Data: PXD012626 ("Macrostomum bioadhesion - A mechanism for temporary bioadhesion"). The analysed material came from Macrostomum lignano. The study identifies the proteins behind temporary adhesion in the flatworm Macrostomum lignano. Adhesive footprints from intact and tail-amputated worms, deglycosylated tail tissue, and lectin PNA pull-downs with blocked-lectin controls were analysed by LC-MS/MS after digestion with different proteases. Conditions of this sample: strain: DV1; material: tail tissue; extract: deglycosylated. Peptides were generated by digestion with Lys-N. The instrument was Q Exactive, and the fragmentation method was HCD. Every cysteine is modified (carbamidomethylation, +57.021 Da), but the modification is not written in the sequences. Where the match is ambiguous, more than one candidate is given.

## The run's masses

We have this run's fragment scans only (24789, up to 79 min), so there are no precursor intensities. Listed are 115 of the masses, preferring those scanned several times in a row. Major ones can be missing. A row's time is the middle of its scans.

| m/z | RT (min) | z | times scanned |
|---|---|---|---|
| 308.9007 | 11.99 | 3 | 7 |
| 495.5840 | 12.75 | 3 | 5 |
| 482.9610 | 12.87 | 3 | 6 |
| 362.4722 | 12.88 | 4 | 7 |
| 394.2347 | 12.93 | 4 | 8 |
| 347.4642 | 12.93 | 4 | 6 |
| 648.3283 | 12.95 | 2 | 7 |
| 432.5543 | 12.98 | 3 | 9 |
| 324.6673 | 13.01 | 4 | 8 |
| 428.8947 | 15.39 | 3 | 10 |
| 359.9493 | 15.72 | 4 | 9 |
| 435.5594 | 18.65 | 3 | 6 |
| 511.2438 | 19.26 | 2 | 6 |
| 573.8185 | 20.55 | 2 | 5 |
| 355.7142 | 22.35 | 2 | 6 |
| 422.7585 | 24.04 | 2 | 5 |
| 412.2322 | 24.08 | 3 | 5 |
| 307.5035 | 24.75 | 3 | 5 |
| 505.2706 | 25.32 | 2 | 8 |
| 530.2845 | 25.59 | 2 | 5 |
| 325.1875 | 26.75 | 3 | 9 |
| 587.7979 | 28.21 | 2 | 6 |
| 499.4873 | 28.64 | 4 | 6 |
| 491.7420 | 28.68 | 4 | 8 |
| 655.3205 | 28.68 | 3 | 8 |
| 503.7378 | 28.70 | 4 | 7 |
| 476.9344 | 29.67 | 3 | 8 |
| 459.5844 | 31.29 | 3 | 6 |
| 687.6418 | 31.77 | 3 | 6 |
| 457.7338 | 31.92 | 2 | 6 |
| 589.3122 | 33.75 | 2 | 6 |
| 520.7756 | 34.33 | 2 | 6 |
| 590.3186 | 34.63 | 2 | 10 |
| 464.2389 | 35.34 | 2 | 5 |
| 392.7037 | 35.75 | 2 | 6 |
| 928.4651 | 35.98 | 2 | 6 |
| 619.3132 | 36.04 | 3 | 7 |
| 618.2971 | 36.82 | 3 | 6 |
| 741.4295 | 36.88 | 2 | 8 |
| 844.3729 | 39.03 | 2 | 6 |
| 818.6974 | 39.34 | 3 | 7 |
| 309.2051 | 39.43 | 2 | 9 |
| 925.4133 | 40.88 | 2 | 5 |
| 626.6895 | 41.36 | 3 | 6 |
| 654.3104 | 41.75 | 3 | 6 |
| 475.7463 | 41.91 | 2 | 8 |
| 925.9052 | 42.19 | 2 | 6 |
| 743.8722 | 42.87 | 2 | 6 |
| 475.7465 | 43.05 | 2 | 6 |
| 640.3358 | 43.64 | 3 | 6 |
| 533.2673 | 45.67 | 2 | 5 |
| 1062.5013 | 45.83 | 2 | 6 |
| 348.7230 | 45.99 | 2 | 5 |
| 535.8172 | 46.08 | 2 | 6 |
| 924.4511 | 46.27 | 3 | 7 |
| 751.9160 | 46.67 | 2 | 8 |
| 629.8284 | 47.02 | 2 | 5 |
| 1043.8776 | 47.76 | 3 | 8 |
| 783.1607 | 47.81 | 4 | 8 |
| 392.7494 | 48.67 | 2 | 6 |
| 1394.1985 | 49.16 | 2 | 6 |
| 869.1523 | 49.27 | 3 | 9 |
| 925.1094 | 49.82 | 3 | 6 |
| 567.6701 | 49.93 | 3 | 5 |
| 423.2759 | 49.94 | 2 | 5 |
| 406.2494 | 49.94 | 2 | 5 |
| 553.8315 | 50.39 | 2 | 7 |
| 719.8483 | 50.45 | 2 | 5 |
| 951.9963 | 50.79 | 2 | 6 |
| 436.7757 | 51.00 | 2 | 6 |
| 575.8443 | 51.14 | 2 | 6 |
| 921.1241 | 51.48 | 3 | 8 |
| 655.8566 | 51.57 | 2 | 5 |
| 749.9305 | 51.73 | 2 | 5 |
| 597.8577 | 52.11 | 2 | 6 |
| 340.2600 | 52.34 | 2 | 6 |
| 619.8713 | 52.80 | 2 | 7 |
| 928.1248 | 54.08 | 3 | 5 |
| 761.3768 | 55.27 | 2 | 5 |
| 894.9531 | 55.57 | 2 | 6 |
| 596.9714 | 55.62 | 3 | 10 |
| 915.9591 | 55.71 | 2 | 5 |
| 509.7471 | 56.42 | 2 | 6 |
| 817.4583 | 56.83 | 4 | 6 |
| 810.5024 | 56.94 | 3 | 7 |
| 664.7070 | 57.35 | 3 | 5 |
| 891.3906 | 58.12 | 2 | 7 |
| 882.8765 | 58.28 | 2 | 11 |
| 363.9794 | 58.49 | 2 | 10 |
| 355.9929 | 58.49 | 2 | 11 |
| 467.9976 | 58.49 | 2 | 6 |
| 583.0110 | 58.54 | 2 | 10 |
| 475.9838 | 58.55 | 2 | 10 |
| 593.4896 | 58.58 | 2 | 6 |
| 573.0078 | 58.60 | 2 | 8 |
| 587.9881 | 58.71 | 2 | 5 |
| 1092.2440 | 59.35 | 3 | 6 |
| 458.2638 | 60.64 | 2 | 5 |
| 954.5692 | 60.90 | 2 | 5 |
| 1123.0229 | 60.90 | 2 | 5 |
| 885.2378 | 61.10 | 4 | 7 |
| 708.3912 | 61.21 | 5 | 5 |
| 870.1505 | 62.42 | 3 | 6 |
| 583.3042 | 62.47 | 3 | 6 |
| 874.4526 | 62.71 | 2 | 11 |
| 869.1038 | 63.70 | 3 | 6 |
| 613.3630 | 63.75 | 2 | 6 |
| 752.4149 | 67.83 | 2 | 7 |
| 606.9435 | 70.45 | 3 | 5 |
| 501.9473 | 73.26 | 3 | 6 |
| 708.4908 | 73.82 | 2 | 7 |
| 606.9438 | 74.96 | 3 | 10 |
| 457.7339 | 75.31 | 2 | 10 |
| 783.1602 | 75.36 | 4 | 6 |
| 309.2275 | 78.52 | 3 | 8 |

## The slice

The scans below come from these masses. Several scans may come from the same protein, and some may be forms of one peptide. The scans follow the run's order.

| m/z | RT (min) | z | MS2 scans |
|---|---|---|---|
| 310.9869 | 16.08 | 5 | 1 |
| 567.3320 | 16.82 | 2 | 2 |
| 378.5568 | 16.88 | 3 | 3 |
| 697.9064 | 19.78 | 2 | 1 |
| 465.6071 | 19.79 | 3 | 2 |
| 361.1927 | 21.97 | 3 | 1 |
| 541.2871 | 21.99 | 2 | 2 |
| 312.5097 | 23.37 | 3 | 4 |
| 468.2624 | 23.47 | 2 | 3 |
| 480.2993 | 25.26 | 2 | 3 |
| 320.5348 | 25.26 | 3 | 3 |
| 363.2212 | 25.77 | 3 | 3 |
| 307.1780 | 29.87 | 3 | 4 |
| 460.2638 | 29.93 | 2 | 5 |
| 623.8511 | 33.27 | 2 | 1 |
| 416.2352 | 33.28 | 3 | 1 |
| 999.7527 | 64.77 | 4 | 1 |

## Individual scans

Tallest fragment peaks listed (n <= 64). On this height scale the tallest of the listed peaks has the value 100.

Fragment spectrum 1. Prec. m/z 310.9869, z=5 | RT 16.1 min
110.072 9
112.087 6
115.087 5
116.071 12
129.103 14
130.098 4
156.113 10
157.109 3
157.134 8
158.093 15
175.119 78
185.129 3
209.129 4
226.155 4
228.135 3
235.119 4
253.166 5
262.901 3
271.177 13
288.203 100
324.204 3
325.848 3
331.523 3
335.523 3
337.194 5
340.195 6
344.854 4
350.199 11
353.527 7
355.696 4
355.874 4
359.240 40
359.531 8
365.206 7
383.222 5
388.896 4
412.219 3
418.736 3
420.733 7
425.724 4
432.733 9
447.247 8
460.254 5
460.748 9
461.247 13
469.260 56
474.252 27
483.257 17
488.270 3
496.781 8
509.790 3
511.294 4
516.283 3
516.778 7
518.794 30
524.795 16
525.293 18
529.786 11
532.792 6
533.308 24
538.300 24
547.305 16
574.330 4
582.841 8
Peaks accounted for:
175.119,y1
288.203,y2
359.240,y3
226.155,b2
496.781,b8^2+
331.523,b8^3+
547.305,b9^2+
365.206,b9^3+
157.109,y1-H2O
158.093,y1-NH3
271.177,y2-NH3
209.129,b2-NH3
488.270,b8-NH3^2+
538.300,b9-H2O^2+
157.134,int(AL-CO)
185.129,int(AL)
235.119,int(PH)
110.072,Imm-H
112.087,Imm-R-NH3
Best match: KPHRYRPGTVALR (very high, 99%)

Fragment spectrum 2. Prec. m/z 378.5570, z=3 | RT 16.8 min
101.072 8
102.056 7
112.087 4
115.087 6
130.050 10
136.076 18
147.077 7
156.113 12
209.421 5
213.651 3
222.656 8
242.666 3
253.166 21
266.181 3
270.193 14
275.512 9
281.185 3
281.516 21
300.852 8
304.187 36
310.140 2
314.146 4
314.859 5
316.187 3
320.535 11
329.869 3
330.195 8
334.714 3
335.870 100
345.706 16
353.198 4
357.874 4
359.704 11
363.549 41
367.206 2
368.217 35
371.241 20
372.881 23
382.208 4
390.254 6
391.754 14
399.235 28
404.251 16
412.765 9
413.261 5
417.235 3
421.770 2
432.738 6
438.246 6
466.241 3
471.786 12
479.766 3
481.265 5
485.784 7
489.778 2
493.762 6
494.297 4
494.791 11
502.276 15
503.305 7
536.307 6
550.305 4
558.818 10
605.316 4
Peaks accounted for:
147.077,y1
310.140,y2
466.241,y3
368.217,y5^2+
432.738,y6^2+
270.193,b2
399.235,b3
334.714,b5^2+
412.765,b6^2+
494.297,b7^2+
130.050,y1-NH3
605.316,y4-NH3
359.704,y5-NH3^2+
502.276,y7-NH3^2+
253.166,b2-NH3
382.208,b3-NH3
404.251,b6-NH3^2+
485.784,b7-NH3^2+
371.241,a3
372.881,precursor-NH3^3+
101.072,Imm-Q
102.056,Imm-E
112.087,Imm-R-NH3
136.076,Imm-Y
Best match: LREIRRYQ (very high, 99%)

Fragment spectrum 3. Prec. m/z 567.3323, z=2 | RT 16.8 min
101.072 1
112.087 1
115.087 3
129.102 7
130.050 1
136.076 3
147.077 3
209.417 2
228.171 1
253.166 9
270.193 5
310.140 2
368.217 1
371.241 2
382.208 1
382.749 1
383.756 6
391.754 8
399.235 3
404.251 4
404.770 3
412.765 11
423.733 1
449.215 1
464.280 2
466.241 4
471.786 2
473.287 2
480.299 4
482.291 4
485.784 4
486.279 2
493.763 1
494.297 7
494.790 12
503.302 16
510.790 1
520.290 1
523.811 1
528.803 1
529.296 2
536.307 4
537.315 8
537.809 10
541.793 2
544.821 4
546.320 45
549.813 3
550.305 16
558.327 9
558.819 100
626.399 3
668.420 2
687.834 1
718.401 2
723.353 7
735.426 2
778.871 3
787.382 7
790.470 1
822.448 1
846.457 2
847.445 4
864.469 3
Same neutral mass as scan 2, in a different charge state and at about the same time. The peaks in common include scan 2's b2, b3, b6^2+, b7^2+, y1, y2, y3 and y5^2+.
Peaks accounted for:
147.077,y1
310.140,y2
466.241,y3
735.426,y5
368.217,y5^2+
864.469,y6
510.790,y7^2+
270.193,b2
399.235,b3
668.420,b5
412.765,b6^2+
494.297,b7^2+
130.050,y1-NH3
449.215,y3-NH3
718.401,y5-NH3
846.457,y6-H2O
847.445,y6-NH3
423.733,y6-H2O^2+
253.166,b2-NH3
382.208,b3-NH3
404.251,b6-NH3^2+
485.784,b7-NH3^2+
371.241,a3
558.327,precursor-H2O^2+
558.819,precursor-NH3^2+
101.072,Imm-Q
112.087,Imm-R-NH3
136.076,Imm-Y
Best match: LREIRRYQ (very high, 99%)

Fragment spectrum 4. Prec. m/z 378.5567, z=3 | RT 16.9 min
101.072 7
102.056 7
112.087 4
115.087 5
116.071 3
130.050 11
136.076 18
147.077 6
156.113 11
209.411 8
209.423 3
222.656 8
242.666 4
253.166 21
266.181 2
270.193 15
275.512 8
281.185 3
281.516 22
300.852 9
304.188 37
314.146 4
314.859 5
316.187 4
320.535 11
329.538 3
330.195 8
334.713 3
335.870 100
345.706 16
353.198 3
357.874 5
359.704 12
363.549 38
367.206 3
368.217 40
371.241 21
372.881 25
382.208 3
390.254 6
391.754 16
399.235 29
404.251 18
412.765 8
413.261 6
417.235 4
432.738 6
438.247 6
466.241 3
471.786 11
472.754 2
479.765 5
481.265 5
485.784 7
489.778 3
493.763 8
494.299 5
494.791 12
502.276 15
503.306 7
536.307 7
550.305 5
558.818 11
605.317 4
Same precursor as scan 2 and at about the same time. The peaks in common include that scan's b3, b5^2+, b6^2+, b7^2+, y1, y3, y5^2+ and y6^2+.
Peaks accounted for:
147.077,y1
466.241,y3
368.217,y5^2+
432.738,y6^2+
270.193,b2
399.235,b3
334.713,b5^2+
412.765,b6^2+
494.299,b7^2+
130.050,y1-NH3
605.317,y4-NH3
359.704,y5-NH3^2+
502.276,y7-NH3^2+
253.166,b2-NH3
382.208,b3-NH3
404.251,b6-NH3^2+
485.784,b7-NH3^2+
371.241,a3
372.881,precursor-NH3^3+
101.072,Imm-Q
102.056,Imm-E
112.087,Imm-R-NH3
136.076,Imm-Y
Best match: LREIRRYQ (very high, 99%)

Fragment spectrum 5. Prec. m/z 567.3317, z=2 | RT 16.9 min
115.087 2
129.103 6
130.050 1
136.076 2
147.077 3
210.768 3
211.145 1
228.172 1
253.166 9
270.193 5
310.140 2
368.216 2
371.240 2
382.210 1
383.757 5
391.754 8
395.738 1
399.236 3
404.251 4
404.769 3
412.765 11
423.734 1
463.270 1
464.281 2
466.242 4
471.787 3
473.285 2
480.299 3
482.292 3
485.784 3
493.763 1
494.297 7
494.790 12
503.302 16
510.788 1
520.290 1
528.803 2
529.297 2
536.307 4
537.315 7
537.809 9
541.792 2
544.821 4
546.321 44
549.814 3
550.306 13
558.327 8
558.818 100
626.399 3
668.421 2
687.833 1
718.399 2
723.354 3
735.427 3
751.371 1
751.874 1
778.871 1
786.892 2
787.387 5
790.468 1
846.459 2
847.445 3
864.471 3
The same neutral mass as scan 2, at another charge and at about the same time. Shared peaks include that scan's b2, b3, b6^2+, b7^2+, y1, y2, y3 and y5^2+.
Peaks accounted for:
147.077,y1
310.140,y2
466.242,y3
735.427,y5
368.216,y5^2+
864.471,y6
510.788,y7^2+
270.193,b2
399.236,b3
668.421,b5
412.765,b6^2+
494.297,b7^2+
130.050,y1-NH3
718.399,y5-NH3
846.459,y6-H2O
847.445,y6-NH3
423.734,y6-H2O^2+
253.166,b2-NH3
382.210,b3-NH3
404.251,b6-NH3^2+
485.784,b7-NH3^2+
371.240,a3
558.327,precursor-H2O^2+
558.818,precursor-NH3^2+
136.076,Imm-Y
Best match: LREIRRYQ (very high, 99%)

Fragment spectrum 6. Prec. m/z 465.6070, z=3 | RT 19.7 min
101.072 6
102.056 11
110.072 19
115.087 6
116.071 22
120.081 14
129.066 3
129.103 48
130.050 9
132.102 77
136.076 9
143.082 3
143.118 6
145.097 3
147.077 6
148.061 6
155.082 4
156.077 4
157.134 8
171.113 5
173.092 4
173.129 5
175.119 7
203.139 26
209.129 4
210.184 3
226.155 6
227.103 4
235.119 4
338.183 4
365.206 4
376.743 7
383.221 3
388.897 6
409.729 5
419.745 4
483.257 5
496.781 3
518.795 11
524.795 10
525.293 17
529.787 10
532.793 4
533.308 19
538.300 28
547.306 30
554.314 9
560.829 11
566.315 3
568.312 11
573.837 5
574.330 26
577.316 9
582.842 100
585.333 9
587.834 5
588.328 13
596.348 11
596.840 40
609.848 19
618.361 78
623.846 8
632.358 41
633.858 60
Compared with scan 1, this peptide measures about 156.10 Da lighter. The peaks in common include that scan's b2, b8^2+ and b9^2+. Shifted by that mass: that scan's y2 to 132.102 (y1 here), y3 to 203.139 (y2 here).
Peaks accounted for:
132.102,y1
203.139,y2
585.333,y10^2+
633.858,y11^2+
226.155,b2
419.745,b6^2+
496.781,b8^2+
547.306,b9^2+
596.840,b10^2+
632.358,b11^2+
209.129,b2-NH3
538.300,b9-H2O^2+
587.834,b10-H2O^2+
588.328,b10-NH3^2+
623.846,b11-NH3^2+
110.072,Imm-H
136.076,Imm-Y
Best match: KPHRYRPGTVAL (very high, 99%)

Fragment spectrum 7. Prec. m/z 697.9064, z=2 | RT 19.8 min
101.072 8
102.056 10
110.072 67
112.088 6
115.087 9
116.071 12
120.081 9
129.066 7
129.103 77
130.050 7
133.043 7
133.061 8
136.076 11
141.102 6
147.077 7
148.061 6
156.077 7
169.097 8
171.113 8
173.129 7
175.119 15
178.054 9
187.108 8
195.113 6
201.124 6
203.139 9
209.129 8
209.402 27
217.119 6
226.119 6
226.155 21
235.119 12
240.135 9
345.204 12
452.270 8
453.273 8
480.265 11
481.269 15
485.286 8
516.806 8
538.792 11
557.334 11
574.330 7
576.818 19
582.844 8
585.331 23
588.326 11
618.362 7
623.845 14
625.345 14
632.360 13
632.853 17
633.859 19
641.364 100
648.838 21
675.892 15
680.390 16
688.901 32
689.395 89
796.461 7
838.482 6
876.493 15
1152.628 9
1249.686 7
The same neutral mass as scan 6, in a different charge state and at about the same time. Recurring here: that scan's b2, b11^2+, y2, y10^2+ and y11^2+.
Peaks accounted for:
203.139,y2
557.334,y6
876.493,y8
516.806,y9^2+
585.331,y10^2+
633.859,y11^2+
226.155,b2
838.482,b6
632.360,b11^2+
1152.628,y10-NH3
576.818,y10-NH3^2+
1249.686,y11-NH3
625.345,y11-NH3^2+
209.129,b2-NH3
345.204,b3-H2O
538.792,b9-NH3^2+
588.326,b10-NH3^2+
623.845,b11-NH3^2+
688.901,precursor-H2O^2+
689.395,precursor-NH3^2+
171.113,int(VA)
173.129,int(TV-CO)
201.124,int(TV)
235.119,int(PH)
110.072,Imm-H
112.088,Imm-R-NH3
136.076,Imm-Y
Best match: KPHRYRPGTVAL (very high, 99%)

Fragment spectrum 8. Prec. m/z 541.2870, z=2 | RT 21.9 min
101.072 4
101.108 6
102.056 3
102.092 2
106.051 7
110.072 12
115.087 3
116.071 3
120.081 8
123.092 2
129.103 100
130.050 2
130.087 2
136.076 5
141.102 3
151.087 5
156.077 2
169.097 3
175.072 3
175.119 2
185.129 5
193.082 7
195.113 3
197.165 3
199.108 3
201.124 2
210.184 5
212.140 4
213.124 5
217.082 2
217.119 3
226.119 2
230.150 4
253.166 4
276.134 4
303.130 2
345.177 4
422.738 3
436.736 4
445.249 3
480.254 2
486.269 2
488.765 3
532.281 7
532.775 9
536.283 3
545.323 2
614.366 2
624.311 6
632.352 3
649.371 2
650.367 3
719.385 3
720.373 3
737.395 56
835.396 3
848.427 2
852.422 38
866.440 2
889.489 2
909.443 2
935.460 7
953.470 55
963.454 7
Peaks accounted for:
106.051,y1
193.082,y2
624.311,y5
737.395,y6
852.422,y7
953.470,y8
230.150,b2
345.177,b3
614.366,b5
889.489,b7
445.249,b7^2+
488.765,b8^2+
175.072,y2-H2O
303.130,y3-H2O
719.385,y6-H2O
720.373,y6-NH3
835.396,y7-NH3
935.460,y8-H2O
212.140,b2-H2O
213.124,b2-NH3
436.736,b7-NH3^2+
480.254,b8-NH3^2+
101.108,a1
532.281,precursor-H2O^2+
532.775,precursor-NH3^2+
217.082,int(TD)
276.134,int(FQ)
486.269,int(TDLR)
545.323,int(LRFQ)
101.072,Imm-Q
120.081,Imm-F
Best match: KTDLRFQSS (very high, 99%)

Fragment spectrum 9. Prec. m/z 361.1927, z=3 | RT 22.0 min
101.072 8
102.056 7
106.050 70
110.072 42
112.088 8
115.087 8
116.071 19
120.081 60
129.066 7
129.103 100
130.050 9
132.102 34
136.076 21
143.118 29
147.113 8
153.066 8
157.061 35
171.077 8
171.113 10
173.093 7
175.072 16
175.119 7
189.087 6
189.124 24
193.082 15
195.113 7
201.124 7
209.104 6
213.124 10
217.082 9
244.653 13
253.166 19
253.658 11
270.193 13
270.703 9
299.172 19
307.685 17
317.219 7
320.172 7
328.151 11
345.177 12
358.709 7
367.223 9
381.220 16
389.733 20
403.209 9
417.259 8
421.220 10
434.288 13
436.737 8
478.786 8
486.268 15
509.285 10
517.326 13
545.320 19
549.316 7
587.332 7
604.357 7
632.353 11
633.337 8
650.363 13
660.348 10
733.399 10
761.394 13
Same neutral mass as scan 8, in a different charge state and at about the same time. Recurring here: scan 8's b3, y1 and y2.
Peaks accounted for:
106.050,y1
193.082,y2
345.177,b3
173.093,b3^2+
307.685,b5^2+
381.220,b6^2+
175.072,y2-H2O
213.124,b2-NH3
328.151,b3-NH3
299.172,b5-NH3^2+
436.737,b7-NH3^2+
417.259,int(LRF)
486.268,int(TDLR)
545.320,int(LRFQ)
101.072,Imm-Q
112.088,Imm-R-NH3
120.081,Imm-F
Best match: KTDLRFQSS (very high, 99%)

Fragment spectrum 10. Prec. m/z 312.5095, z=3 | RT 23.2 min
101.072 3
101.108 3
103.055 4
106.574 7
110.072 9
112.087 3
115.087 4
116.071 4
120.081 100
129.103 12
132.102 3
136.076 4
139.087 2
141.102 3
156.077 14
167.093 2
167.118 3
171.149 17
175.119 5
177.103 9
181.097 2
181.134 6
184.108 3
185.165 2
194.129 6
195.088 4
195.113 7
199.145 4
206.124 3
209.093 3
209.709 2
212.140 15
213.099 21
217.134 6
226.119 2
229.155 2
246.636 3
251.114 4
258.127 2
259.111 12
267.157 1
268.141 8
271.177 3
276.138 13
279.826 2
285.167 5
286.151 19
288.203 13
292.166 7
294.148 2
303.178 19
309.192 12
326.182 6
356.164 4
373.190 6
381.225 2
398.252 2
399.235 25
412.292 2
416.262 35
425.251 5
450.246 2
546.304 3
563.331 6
Peaks accounted for:
132.102,y1
288.203,y2
416.262,y3
563.331,y4
276.138,b2
373.190,b3
271.177,y2-NH3
398.252,y3-H2O
399.235,y3-NH3
546.304,y4-NH3
212.140,b2-CH4SO
258.127,b2-H2O
259.111,b2-NH3
309.192,b3-CH4SO
356.164,b3-NH3
101.108,a1
285.167,int(QR)
101.072,Imm-Q
112.087,Imm-R-NH3
120.081,Imm-F
Best match: KM(ox)PFQRL (very high, 99%)

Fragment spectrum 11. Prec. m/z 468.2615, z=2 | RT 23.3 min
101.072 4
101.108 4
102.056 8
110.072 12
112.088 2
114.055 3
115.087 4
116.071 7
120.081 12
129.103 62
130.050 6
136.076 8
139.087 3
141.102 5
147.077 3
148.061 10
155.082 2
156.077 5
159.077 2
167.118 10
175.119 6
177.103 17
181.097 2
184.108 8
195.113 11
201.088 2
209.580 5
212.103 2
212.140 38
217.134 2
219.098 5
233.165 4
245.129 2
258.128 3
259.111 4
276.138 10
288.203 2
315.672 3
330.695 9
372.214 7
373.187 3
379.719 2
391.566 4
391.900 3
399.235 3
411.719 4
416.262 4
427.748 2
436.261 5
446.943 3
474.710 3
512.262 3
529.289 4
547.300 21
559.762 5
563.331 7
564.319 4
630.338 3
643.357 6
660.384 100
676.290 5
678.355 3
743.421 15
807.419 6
The same neutral mass as scan 10, at another charge and at about the same time. The peaks in common include that scan's b2, b3, y2, y3 and y4.
Peaks accounted for:
288.203,y2
416.262,y3
563.331,y4
660.384,y5
330.695,y5^2+
807.419,y6
276.138,b2
373.187,b3
399.235,y3-NH3
643.357,y5-NH3
743.421,y6-CH4SO
212.140,b2-CH4SO
258.128,b2-H2O
259.111,b2-NH3
101.108,a1
436.261,precursor-CH4SO^2+
529.289,int(PFQR)
101.072,Imm-Q
112.088,Imm-R-NH3
120.081,Imm-F
Best match: KM(ox)PFQRL (very high, 99%)

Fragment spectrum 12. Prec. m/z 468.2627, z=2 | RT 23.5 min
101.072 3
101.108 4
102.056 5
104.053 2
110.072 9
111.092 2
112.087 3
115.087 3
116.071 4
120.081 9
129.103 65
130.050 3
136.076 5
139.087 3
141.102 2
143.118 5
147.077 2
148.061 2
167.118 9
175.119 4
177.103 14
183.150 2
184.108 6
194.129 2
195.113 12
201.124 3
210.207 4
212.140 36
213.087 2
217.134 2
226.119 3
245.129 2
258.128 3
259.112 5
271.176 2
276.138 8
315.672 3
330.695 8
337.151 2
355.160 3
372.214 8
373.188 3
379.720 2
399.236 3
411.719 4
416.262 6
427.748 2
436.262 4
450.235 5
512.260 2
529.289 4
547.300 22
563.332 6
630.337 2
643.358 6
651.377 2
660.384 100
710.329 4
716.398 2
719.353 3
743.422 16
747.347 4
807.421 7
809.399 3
The same precursor as scan 11 and at about the same time. The peaks in common include scan 11's b2, b3, y3, y4, y5, y5^2+ and y6.
Peaks accounted for:
416.262,y3
563.332,y4
660.384,y5
330.695,y5^2+
807.421,y6
276.138,b2
373.188,b3
271.176,y2-NH3
399.236,y3-NH3
643.358,y5-NH3
743.422,y6-CH4SO
212.140,b2-CH4SO
258.128,b2-H2O
259.112,b2-NH3
101.108,a1
436.262,precursor-CH4SO^2+
529.289,int(PFQR)
101.072,Imm-Q
104.053,Imm-M
112.087,Imm-R-NH3
120.081,Imm-F
Best match: KM(ox)PFQRL (very high, 99%)

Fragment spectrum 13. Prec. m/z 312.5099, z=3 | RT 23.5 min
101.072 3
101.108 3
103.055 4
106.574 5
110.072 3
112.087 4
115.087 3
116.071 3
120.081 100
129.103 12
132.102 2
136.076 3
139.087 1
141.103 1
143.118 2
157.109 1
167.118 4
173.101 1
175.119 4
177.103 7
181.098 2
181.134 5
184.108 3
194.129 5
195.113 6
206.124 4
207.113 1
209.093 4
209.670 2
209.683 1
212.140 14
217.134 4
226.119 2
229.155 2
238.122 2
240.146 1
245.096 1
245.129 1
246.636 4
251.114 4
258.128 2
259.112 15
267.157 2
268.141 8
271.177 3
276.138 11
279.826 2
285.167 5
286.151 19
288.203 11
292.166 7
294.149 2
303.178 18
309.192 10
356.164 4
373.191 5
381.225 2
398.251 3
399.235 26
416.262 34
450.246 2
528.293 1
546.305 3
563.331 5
Same neutral mass as scan 11, at another charge and at about the same time. The peaks in common include that scan's b2, b3, y2, y3 and y4.
Peaks accounted for:
132.102,y1
288.203,y2
416.262,y3
563.331,y4
276.138,b2
373.191,b3
271.177,y2-NH3
398.251,y3-H2O
399.235,y3-NH3
546.305,y4-NH3
212.140,b2-CH4SO
258.128,b2-H2O
259.112,b2-NH3
309.192,b3-CH4SO
356.164,b3-NH3
101.108,a1
217.134,int(PF-CO)
245.096,int(M(ox)P)
245.129,int(PF)
285.167,int(QR)
101.072,Imm-Q
112.087,Imm-R-NH3
120.081,Imm-F
Best match: KM(ox)PFQRL (very high, 99%)

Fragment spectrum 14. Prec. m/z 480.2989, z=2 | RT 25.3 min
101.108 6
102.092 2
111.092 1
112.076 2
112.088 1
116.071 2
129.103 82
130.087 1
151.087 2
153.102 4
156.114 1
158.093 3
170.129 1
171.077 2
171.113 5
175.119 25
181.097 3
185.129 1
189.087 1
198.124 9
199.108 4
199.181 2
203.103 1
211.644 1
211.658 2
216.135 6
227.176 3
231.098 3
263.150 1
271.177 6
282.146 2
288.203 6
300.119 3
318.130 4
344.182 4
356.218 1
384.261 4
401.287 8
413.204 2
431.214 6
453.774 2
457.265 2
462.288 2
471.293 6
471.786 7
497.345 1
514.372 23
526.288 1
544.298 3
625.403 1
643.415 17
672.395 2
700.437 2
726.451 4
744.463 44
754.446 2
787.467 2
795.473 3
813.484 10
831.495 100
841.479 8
Peaks accounted for:
175.119,y1
288.203,y2
401.287,y3
514.372,y4
643.415,y5
744.463,y6
831.495,y7
216.135,b2
672.395,b6
158.093,y1-NH3
271.177,y2-NH3
384.261,y3-NH3
497.345,y4-NH3
625.403,y5-H2O
726.451,y6-H2O
813.484,y7-H2O
198.124,b2-H2O
199.108,b2-NH3
101.108,a1
471.293,precursor-H2O^2+
471.786,precursor-NH3^2+
171.077,int(ST-H2O)
189.087,int(ST)
199.181,int(LL-CO)
203.103,int(TE-CO)
227.176,int(LL)
231.098,int(TE)
300.119,int(STE-H2O)
318.130,int(STE)
344.182,int(TEL)
356.218,int(ELL)
431.214,int(STEL)
457.265,int(TELL)
112.088,Imm-R-NH3
Best match: KSTELLIR (very high, 99%)

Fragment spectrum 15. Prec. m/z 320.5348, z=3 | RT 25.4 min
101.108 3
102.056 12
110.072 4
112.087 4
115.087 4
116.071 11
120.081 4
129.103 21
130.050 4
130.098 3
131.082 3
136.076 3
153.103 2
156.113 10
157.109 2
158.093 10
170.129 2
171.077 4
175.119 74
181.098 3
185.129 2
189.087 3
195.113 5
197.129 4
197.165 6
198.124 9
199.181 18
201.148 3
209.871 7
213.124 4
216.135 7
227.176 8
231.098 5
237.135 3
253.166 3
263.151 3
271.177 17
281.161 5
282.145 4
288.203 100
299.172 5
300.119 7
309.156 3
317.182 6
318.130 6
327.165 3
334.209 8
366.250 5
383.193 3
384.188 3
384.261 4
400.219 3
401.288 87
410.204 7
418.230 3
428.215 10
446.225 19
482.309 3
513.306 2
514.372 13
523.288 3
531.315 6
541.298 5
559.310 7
The same neutral mass as scan 14, in a different charge state and at about the same time. The peaks in common include that scan's b2, y1, y2, y3 and y4.
Peaks accounted for:
175.119,y1
288.203,y2
401.288,y3
201.148,y3^2+
514.372,y4
216.135,b2
317.182,b3
446.225,b4
559.310,b5
157.109,y1-H2O
158.093,y1-NH3
271.177,y2-NH3
384.261,y3-NH3
198.124,b2-H2O
299.172,b3-H2O
428.215,b4-H2O
541.298,b5-H2O
101.108,a1
418.230,a4
531.315,a5
171.077,int(ST-H2O)
189.087,int(ST)
199.181,int(LL-CO)
227.176,int(LL)
231.098,int(TE)
300.119,int(STE-H2O)
318.130,int(STE)
102.056,Imm-E
112.087,Imm-R-NH3
Best match: KSTELLIR (very high, 99%)

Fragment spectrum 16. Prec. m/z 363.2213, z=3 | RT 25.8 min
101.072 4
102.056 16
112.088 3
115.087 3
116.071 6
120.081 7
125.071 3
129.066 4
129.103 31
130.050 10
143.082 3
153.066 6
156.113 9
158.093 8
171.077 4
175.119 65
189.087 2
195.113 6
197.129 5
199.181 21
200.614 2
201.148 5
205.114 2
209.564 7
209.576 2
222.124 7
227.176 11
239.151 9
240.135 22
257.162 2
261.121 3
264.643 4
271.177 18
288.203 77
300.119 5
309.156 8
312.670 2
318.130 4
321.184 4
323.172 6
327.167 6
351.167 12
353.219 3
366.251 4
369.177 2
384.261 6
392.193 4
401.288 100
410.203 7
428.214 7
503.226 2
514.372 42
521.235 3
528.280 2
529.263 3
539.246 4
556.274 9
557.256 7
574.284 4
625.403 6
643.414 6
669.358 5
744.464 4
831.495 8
Compared with scan 14, this peptide measures about 128.06 Da heavier. Recurring here: that scan's y1, y2, y3, y4, y5, y6 and y7.
Peaks accounted for:
175.119,y1
288.203,y2
401.288,y3
201.148,y3^2+
514.372,y4
643.414,y5
744.464,y6
831.495,y7
257.162,b2
574.284,b5
158.093,y1-NH3
271.177,y2-NH3
384.261,y3-NH3
625.403,y5-H2O
239.151,b2-H2O
240.135,b2-NH3
327.167,b3-NH3
428.214,b4-NH3
556.274,b5-H2O
557.256,b5-NH3
669.358,b6-H2O
101.072,a1
171.077,int(ST-H2O)
189.087,int(ST)
199.181,int(LL-CO)
227.176,int(LL)
300.119,int(STE-H2O)
318.130,int(STE)
102.056,Imm-E
112.088,Imm-R-NH3
Best match: QKSTELLIR (very high, 99%)

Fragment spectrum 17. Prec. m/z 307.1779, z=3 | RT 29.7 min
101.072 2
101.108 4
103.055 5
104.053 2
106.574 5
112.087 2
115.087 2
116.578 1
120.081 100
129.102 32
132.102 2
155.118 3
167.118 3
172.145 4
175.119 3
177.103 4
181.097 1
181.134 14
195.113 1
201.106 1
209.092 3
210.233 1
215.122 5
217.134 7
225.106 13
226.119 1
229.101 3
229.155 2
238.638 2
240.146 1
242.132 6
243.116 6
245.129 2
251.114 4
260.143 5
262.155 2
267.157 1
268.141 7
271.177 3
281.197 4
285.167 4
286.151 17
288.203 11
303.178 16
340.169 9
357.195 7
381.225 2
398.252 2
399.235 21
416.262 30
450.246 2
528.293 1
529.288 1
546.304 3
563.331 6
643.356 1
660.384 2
Compared with scan 10, the neutral mass is about 15.99 Da lighter. Shared peaks include scan 10's y1, y2, y3 and y4. Moved by the same mass: that scan's b2 to 260.143, b3 to 357.195.
Peaks accounted for:
132.102,y1
288.203,y2
416.262,y3
563.331,y4
660.384,y5
260.143,b2
357.195,b3
271.177,y2-NH3
398.252,y3-H2O
399.235,y3-NH3
546.304,y4-NH3
643.356,y5-NH3
242.132,b2-H2O
243.116,b2-NH3
340.169,b3-NH3
101.108,a1
201.106,int(MP-CO)
217.134,int(PF-CO)
229.101,int(MP)
245.129,int(PF)
285.167,int(QR)
529.288,int(PFQR)
101.072,Imm-Q
104.053,Imm-M
112.087,Imm-R-NH3
120.081,Imm-F
Best match: KMPFQRL (very high, 99%)

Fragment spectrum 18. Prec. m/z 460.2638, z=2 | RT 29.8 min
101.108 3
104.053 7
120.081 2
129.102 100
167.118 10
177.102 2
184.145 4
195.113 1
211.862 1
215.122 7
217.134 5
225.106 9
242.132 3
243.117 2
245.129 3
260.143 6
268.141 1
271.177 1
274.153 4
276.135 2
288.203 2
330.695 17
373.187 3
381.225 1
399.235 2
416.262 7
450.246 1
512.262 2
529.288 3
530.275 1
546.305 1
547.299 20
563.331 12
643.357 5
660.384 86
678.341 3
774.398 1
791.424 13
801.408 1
Same neutral mass as scan 17, in a different charge state and at about the same time. Shared peaks include scan 17's b2, y2, y3, y4 and y5.
Peaks accounted for:
288.203,y2
416.262,y3
563.331,y4
660.384,y5
330.695,y5^2+
791.424,y6
260.143,b2
271.177,y2-NH3
399.235,y3-NH3
546.305,y4-NH3
643.357,y5-NH3
774.398,y6-NH3
242.132,b2-H2O
243.117,b2-NH3
101.108,a1
217.134,int(PF-CO)
245.129,int(PF)
276.135,int(FQ)
373.187,int(PFQ)
529.288,int(PFQR)
104.053,Imm-M
120.081,Imm-F
Best match: KMPFQRL (very high, 99%)

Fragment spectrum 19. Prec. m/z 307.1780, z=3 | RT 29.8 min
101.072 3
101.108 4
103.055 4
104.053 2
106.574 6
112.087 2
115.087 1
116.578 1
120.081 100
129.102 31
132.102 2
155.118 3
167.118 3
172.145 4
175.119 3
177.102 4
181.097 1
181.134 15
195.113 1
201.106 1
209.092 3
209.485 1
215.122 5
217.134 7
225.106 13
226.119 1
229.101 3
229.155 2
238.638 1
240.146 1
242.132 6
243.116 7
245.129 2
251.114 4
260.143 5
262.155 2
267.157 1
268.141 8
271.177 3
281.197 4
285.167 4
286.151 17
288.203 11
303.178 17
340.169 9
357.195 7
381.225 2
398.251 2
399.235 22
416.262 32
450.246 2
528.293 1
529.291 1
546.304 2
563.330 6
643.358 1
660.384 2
The same precursor as scan 17 and at about the same time. Recurring here: that scan's b2, b3, y1, y2, y3, y4 and y5.
Peaks accounted for:
132.102,y1
288.203,y2
416.262,y3
563.330,y4
660.384,y5
260.143,b2
357.195,b3
271.177,y2-NH3
398.251,y3-H2O
399.235,y3-NH3
546.304,y4-NH3
643.358,y5-NH3
242.132,b2-H2O
243.116,b2-NH3
340.169,b3-NH3
101.108,a1
201.106,int(MP-CO)
217.134,int(PF-CO)
229.101,int(MP)
245.129,int(PF)
285.167,int(QR)
529.291,int(PFQR)
101.072,Imm-Q
104.053,Imm-M
112.087,Imm-R-NH3
120.081,Imm-F
Best match: KMPFQRL (very high, 99%)

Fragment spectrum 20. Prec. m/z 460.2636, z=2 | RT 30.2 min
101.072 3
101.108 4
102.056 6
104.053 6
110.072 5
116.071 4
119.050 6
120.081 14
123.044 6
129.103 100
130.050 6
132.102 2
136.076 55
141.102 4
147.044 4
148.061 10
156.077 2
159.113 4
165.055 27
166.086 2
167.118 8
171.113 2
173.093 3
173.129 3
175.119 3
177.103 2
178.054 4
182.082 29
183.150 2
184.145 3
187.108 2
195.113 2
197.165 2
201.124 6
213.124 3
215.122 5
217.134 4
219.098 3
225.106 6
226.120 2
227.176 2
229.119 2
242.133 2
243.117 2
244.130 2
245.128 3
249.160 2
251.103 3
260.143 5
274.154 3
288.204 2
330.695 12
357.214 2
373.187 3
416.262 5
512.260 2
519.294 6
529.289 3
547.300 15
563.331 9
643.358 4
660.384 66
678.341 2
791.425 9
The same precursor as scan 18 and at about the same time. Recurring here: that scan's b2, y2, y3, y4, y5, y5^2+ and y6.
Peaks accounted for:
132.102,y1
288.204,y2
416.262,y3
563.331,y4
660.384,y5
330.695,y5^2+
791.425,y6
260.143,b2
643.358,y5-NH3
242.133,b2-H2O
243.117,b2-NH3
101.108,a1
373.187,int(PFQ)
529.289,int(PFQR)
101.072,Imm-Q
104.053,Imm-M
120.081,Imm-F
Best match: KMPFQRL (very high, 99%)

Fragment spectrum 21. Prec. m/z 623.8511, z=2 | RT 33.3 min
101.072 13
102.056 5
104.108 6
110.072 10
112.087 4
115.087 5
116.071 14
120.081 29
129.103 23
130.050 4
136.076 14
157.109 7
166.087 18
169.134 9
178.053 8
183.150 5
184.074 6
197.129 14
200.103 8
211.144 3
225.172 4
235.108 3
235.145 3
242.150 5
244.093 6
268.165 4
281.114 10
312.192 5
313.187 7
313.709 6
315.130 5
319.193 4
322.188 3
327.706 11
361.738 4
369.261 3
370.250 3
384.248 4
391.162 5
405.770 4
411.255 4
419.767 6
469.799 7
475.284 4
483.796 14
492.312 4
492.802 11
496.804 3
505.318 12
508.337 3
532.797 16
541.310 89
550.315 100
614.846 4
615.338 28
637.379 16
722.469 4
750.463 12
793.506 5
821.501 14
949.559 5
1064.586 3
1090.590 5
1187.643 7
Peaks accounted for:
166.087,y1
281.114,y2
1090.590,y9
369.261,b3
327.706,b5^2+
384.248,b6^2+
419.767,b7^2+
483.796,b8^2+
541.310,b9^2+
391.162,y3-H2O
508.337,b4-NH3
637.379,b5-NH3
319.193,b5-NH3^2+
750.463,b6-NH3
821.501,b7-NH3
411.255,b7-NH3^2+
949.559,b8-NH3
475.284,b8-NH3^2+
1064.586,b9-NH3
532.797,b9-NH3^2+
614.846,precursor-H2O^2+
615.338,precursor-NH3^2+
200.103,int(AQ)
244.093,int(QD)
313.187,int(IAQ)
315.130,int(AQD)
101.072,Imm-Q
102.056,Imm-E
112.087,Imm-R-NH3
120.081,Imm-F
Best match: RLVREIAQDF (very high, 99%)

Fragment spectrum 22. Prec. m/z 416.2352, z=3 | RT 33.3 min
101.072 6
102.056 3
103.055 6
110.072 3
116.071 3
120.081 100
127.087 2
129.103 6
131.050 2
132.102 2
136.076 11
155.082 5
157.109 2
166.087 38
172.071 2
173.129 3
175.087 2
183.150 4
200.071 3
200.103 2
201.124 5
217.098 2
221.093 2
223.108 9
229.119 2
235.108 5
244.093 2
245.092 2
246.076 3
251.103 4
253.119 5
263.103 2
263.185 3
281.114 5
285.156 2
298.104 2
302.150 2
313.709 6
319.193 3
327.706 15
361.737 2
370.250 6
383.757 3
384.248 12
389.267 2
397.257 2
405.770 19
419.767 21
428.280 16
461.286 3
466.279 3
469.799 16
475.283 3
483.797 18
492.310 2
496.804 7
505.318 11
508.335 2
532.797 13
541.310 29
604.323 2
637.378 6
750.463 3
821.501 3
The same neutral mass as scan 21, at another charge and at about the same time. The peaks in common include that scan's b5^2+, b6^2+, b7^2+, b8^2+, b9^2+, y1 and y2.
Peaks accounted for:
166.087,y1
281.114,y2
263.185,b4^2+
327.706,b5^2+
384.248,b6^2+
419.767,b7^2+
483.797,b8^2+
541.310,b9^2+
263.103,y2-H2O
127.087,b2-NH3^2+
508.335,b4-NH3
637.378,b5-NH3
319.193,b5-NH3^2+
750.463,b6-NH3
821.501,b7-NH3
475.283,b8-NH3^2+
532.797,b9-NH3^2+
200.103,int(AQ)
244.093,int(QD)
101.072,Imm-Q
102.056,Imm-E
120.081,Imm-F
Best match: RLVREIAQDF (very high, 99%)

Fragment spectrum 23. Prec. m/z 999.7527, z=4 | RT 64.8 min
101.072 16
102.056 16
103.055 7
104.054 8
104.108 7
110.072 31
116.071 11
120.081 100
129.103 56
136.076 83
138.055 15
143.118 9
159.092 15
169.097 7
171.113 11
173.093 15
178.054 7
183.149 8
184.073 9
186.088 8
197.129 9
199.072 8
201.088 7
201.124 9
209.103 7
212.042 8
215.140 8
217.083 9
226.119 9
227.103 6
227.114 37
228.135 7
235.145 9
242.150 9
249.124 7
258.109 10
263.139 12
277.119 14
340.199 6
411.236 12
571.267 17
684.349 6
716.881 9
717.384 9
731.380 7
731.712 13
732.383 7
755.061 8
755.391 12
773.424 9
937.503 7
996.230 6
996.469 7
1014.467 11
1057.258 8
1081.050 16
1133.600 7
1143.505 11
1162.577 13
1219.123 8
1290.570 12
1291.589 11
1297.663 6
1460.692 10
Peaks accounted for:
227.114,y2
340.199,y3
411.236,y4
571.267,y5
684.349,y6
1014.467,y9
1143.505,y10
1290.570,y11
1460.692,y13
173.093,b3^2+
716.881,b13^2+
773.424,b14^2+
1081.050,b20^2+
1162.577,b21^2+
1219.123,b22^2+
209.103,y2-H2O
143.118,int(AV-CO)
171.113,int(AV)
199.072,int(TD-H2O)
201.088,int(EA)
217.083,int(TD)
228.135,int(VQ)
242.150,int(LQ)
249.124,int(FE-CO)
258.109,int(QE)
277.119,int(FE)
101.072,Imm-Q
102.056,Imm-E
110.072,Imm-H
120.081,Imm-F
136.076,Imm-Y
717.384,b13^2+ 13C
Best match: KTDLRFQSSAVQALQEASEAYLVGLFEDTNLCAIHA (high, 90%)

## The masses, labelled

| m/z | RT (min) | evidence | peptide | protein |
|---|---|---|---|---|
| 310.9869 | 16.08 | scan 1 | KPHRYRPGTVALR | Histone H3 (A0A267ER72) |
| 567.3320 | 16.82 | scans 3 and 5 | LREIRRYQ | Histone H3 (A0A267ER72) |
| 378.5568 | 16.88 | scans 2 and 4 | LREIRRYQ | Histone H3 (A0A267ER72) |
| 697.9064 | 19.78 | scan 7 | KPHRYRPGTVAL | Histone H3 (A0A267ER72) |
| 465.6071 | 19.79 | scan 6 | KPHRYRPGTVAL | Histone H3 (A0A267ER72) |
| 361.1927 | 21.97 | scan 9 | KTDLRFQSS | Histone H3 (A0A267ER72) |
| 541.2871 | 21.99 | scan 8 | KTDLRFQSS | Histone H3 (A0A267ER72) |
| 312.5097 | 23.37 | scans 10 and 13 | KM(ox)PFQRL | Histone H3 (A0A267ER72) |
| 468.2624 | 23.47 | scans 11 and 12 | KM(ox)PFQRL | Histone H3 (A0A267ER72) |
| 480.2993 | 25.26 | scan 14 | KSTELLIR | Histone H3 (A0A267ER72) |
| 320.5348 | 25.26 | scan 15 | KSTELLIR | Histone H3 (A0A267ER72) |
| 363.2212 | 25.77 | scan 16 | QKSTELLIR | Histone H3 (A0A267ER72) |
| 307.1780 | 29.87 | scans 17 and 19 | KMPFQRL | Histone H3 (A0A267ER72) |
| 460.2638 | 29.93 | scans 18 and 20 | KMPFQRL | Histone H3 (A0A267ER72) |
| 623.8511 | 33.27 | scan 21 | RLVREIAQDF | Histone H3 (A0A267ER72) |
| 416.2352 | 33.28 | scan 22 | RLVREIAQDF | Histone H3 (A0A267ER72) |
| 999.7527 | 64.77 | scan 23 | KTDLRFQSSAVQALQEASEAYLVGLFEDTNLCAIHA | Histone H3 (A0A267ER72) |

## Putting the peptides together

- Scans 1, 2, 3, 4, 5, 6, 7, 8, 9, 10, 11, 12, 13, 14, 15, 16, 17, 18, 19, 20, 21, 22 and 23: 9 peptides of Histone H3 (BOX15_Mlig007297g1, A0A267ER72). These scans cover residues 52-129 of its 150 residues.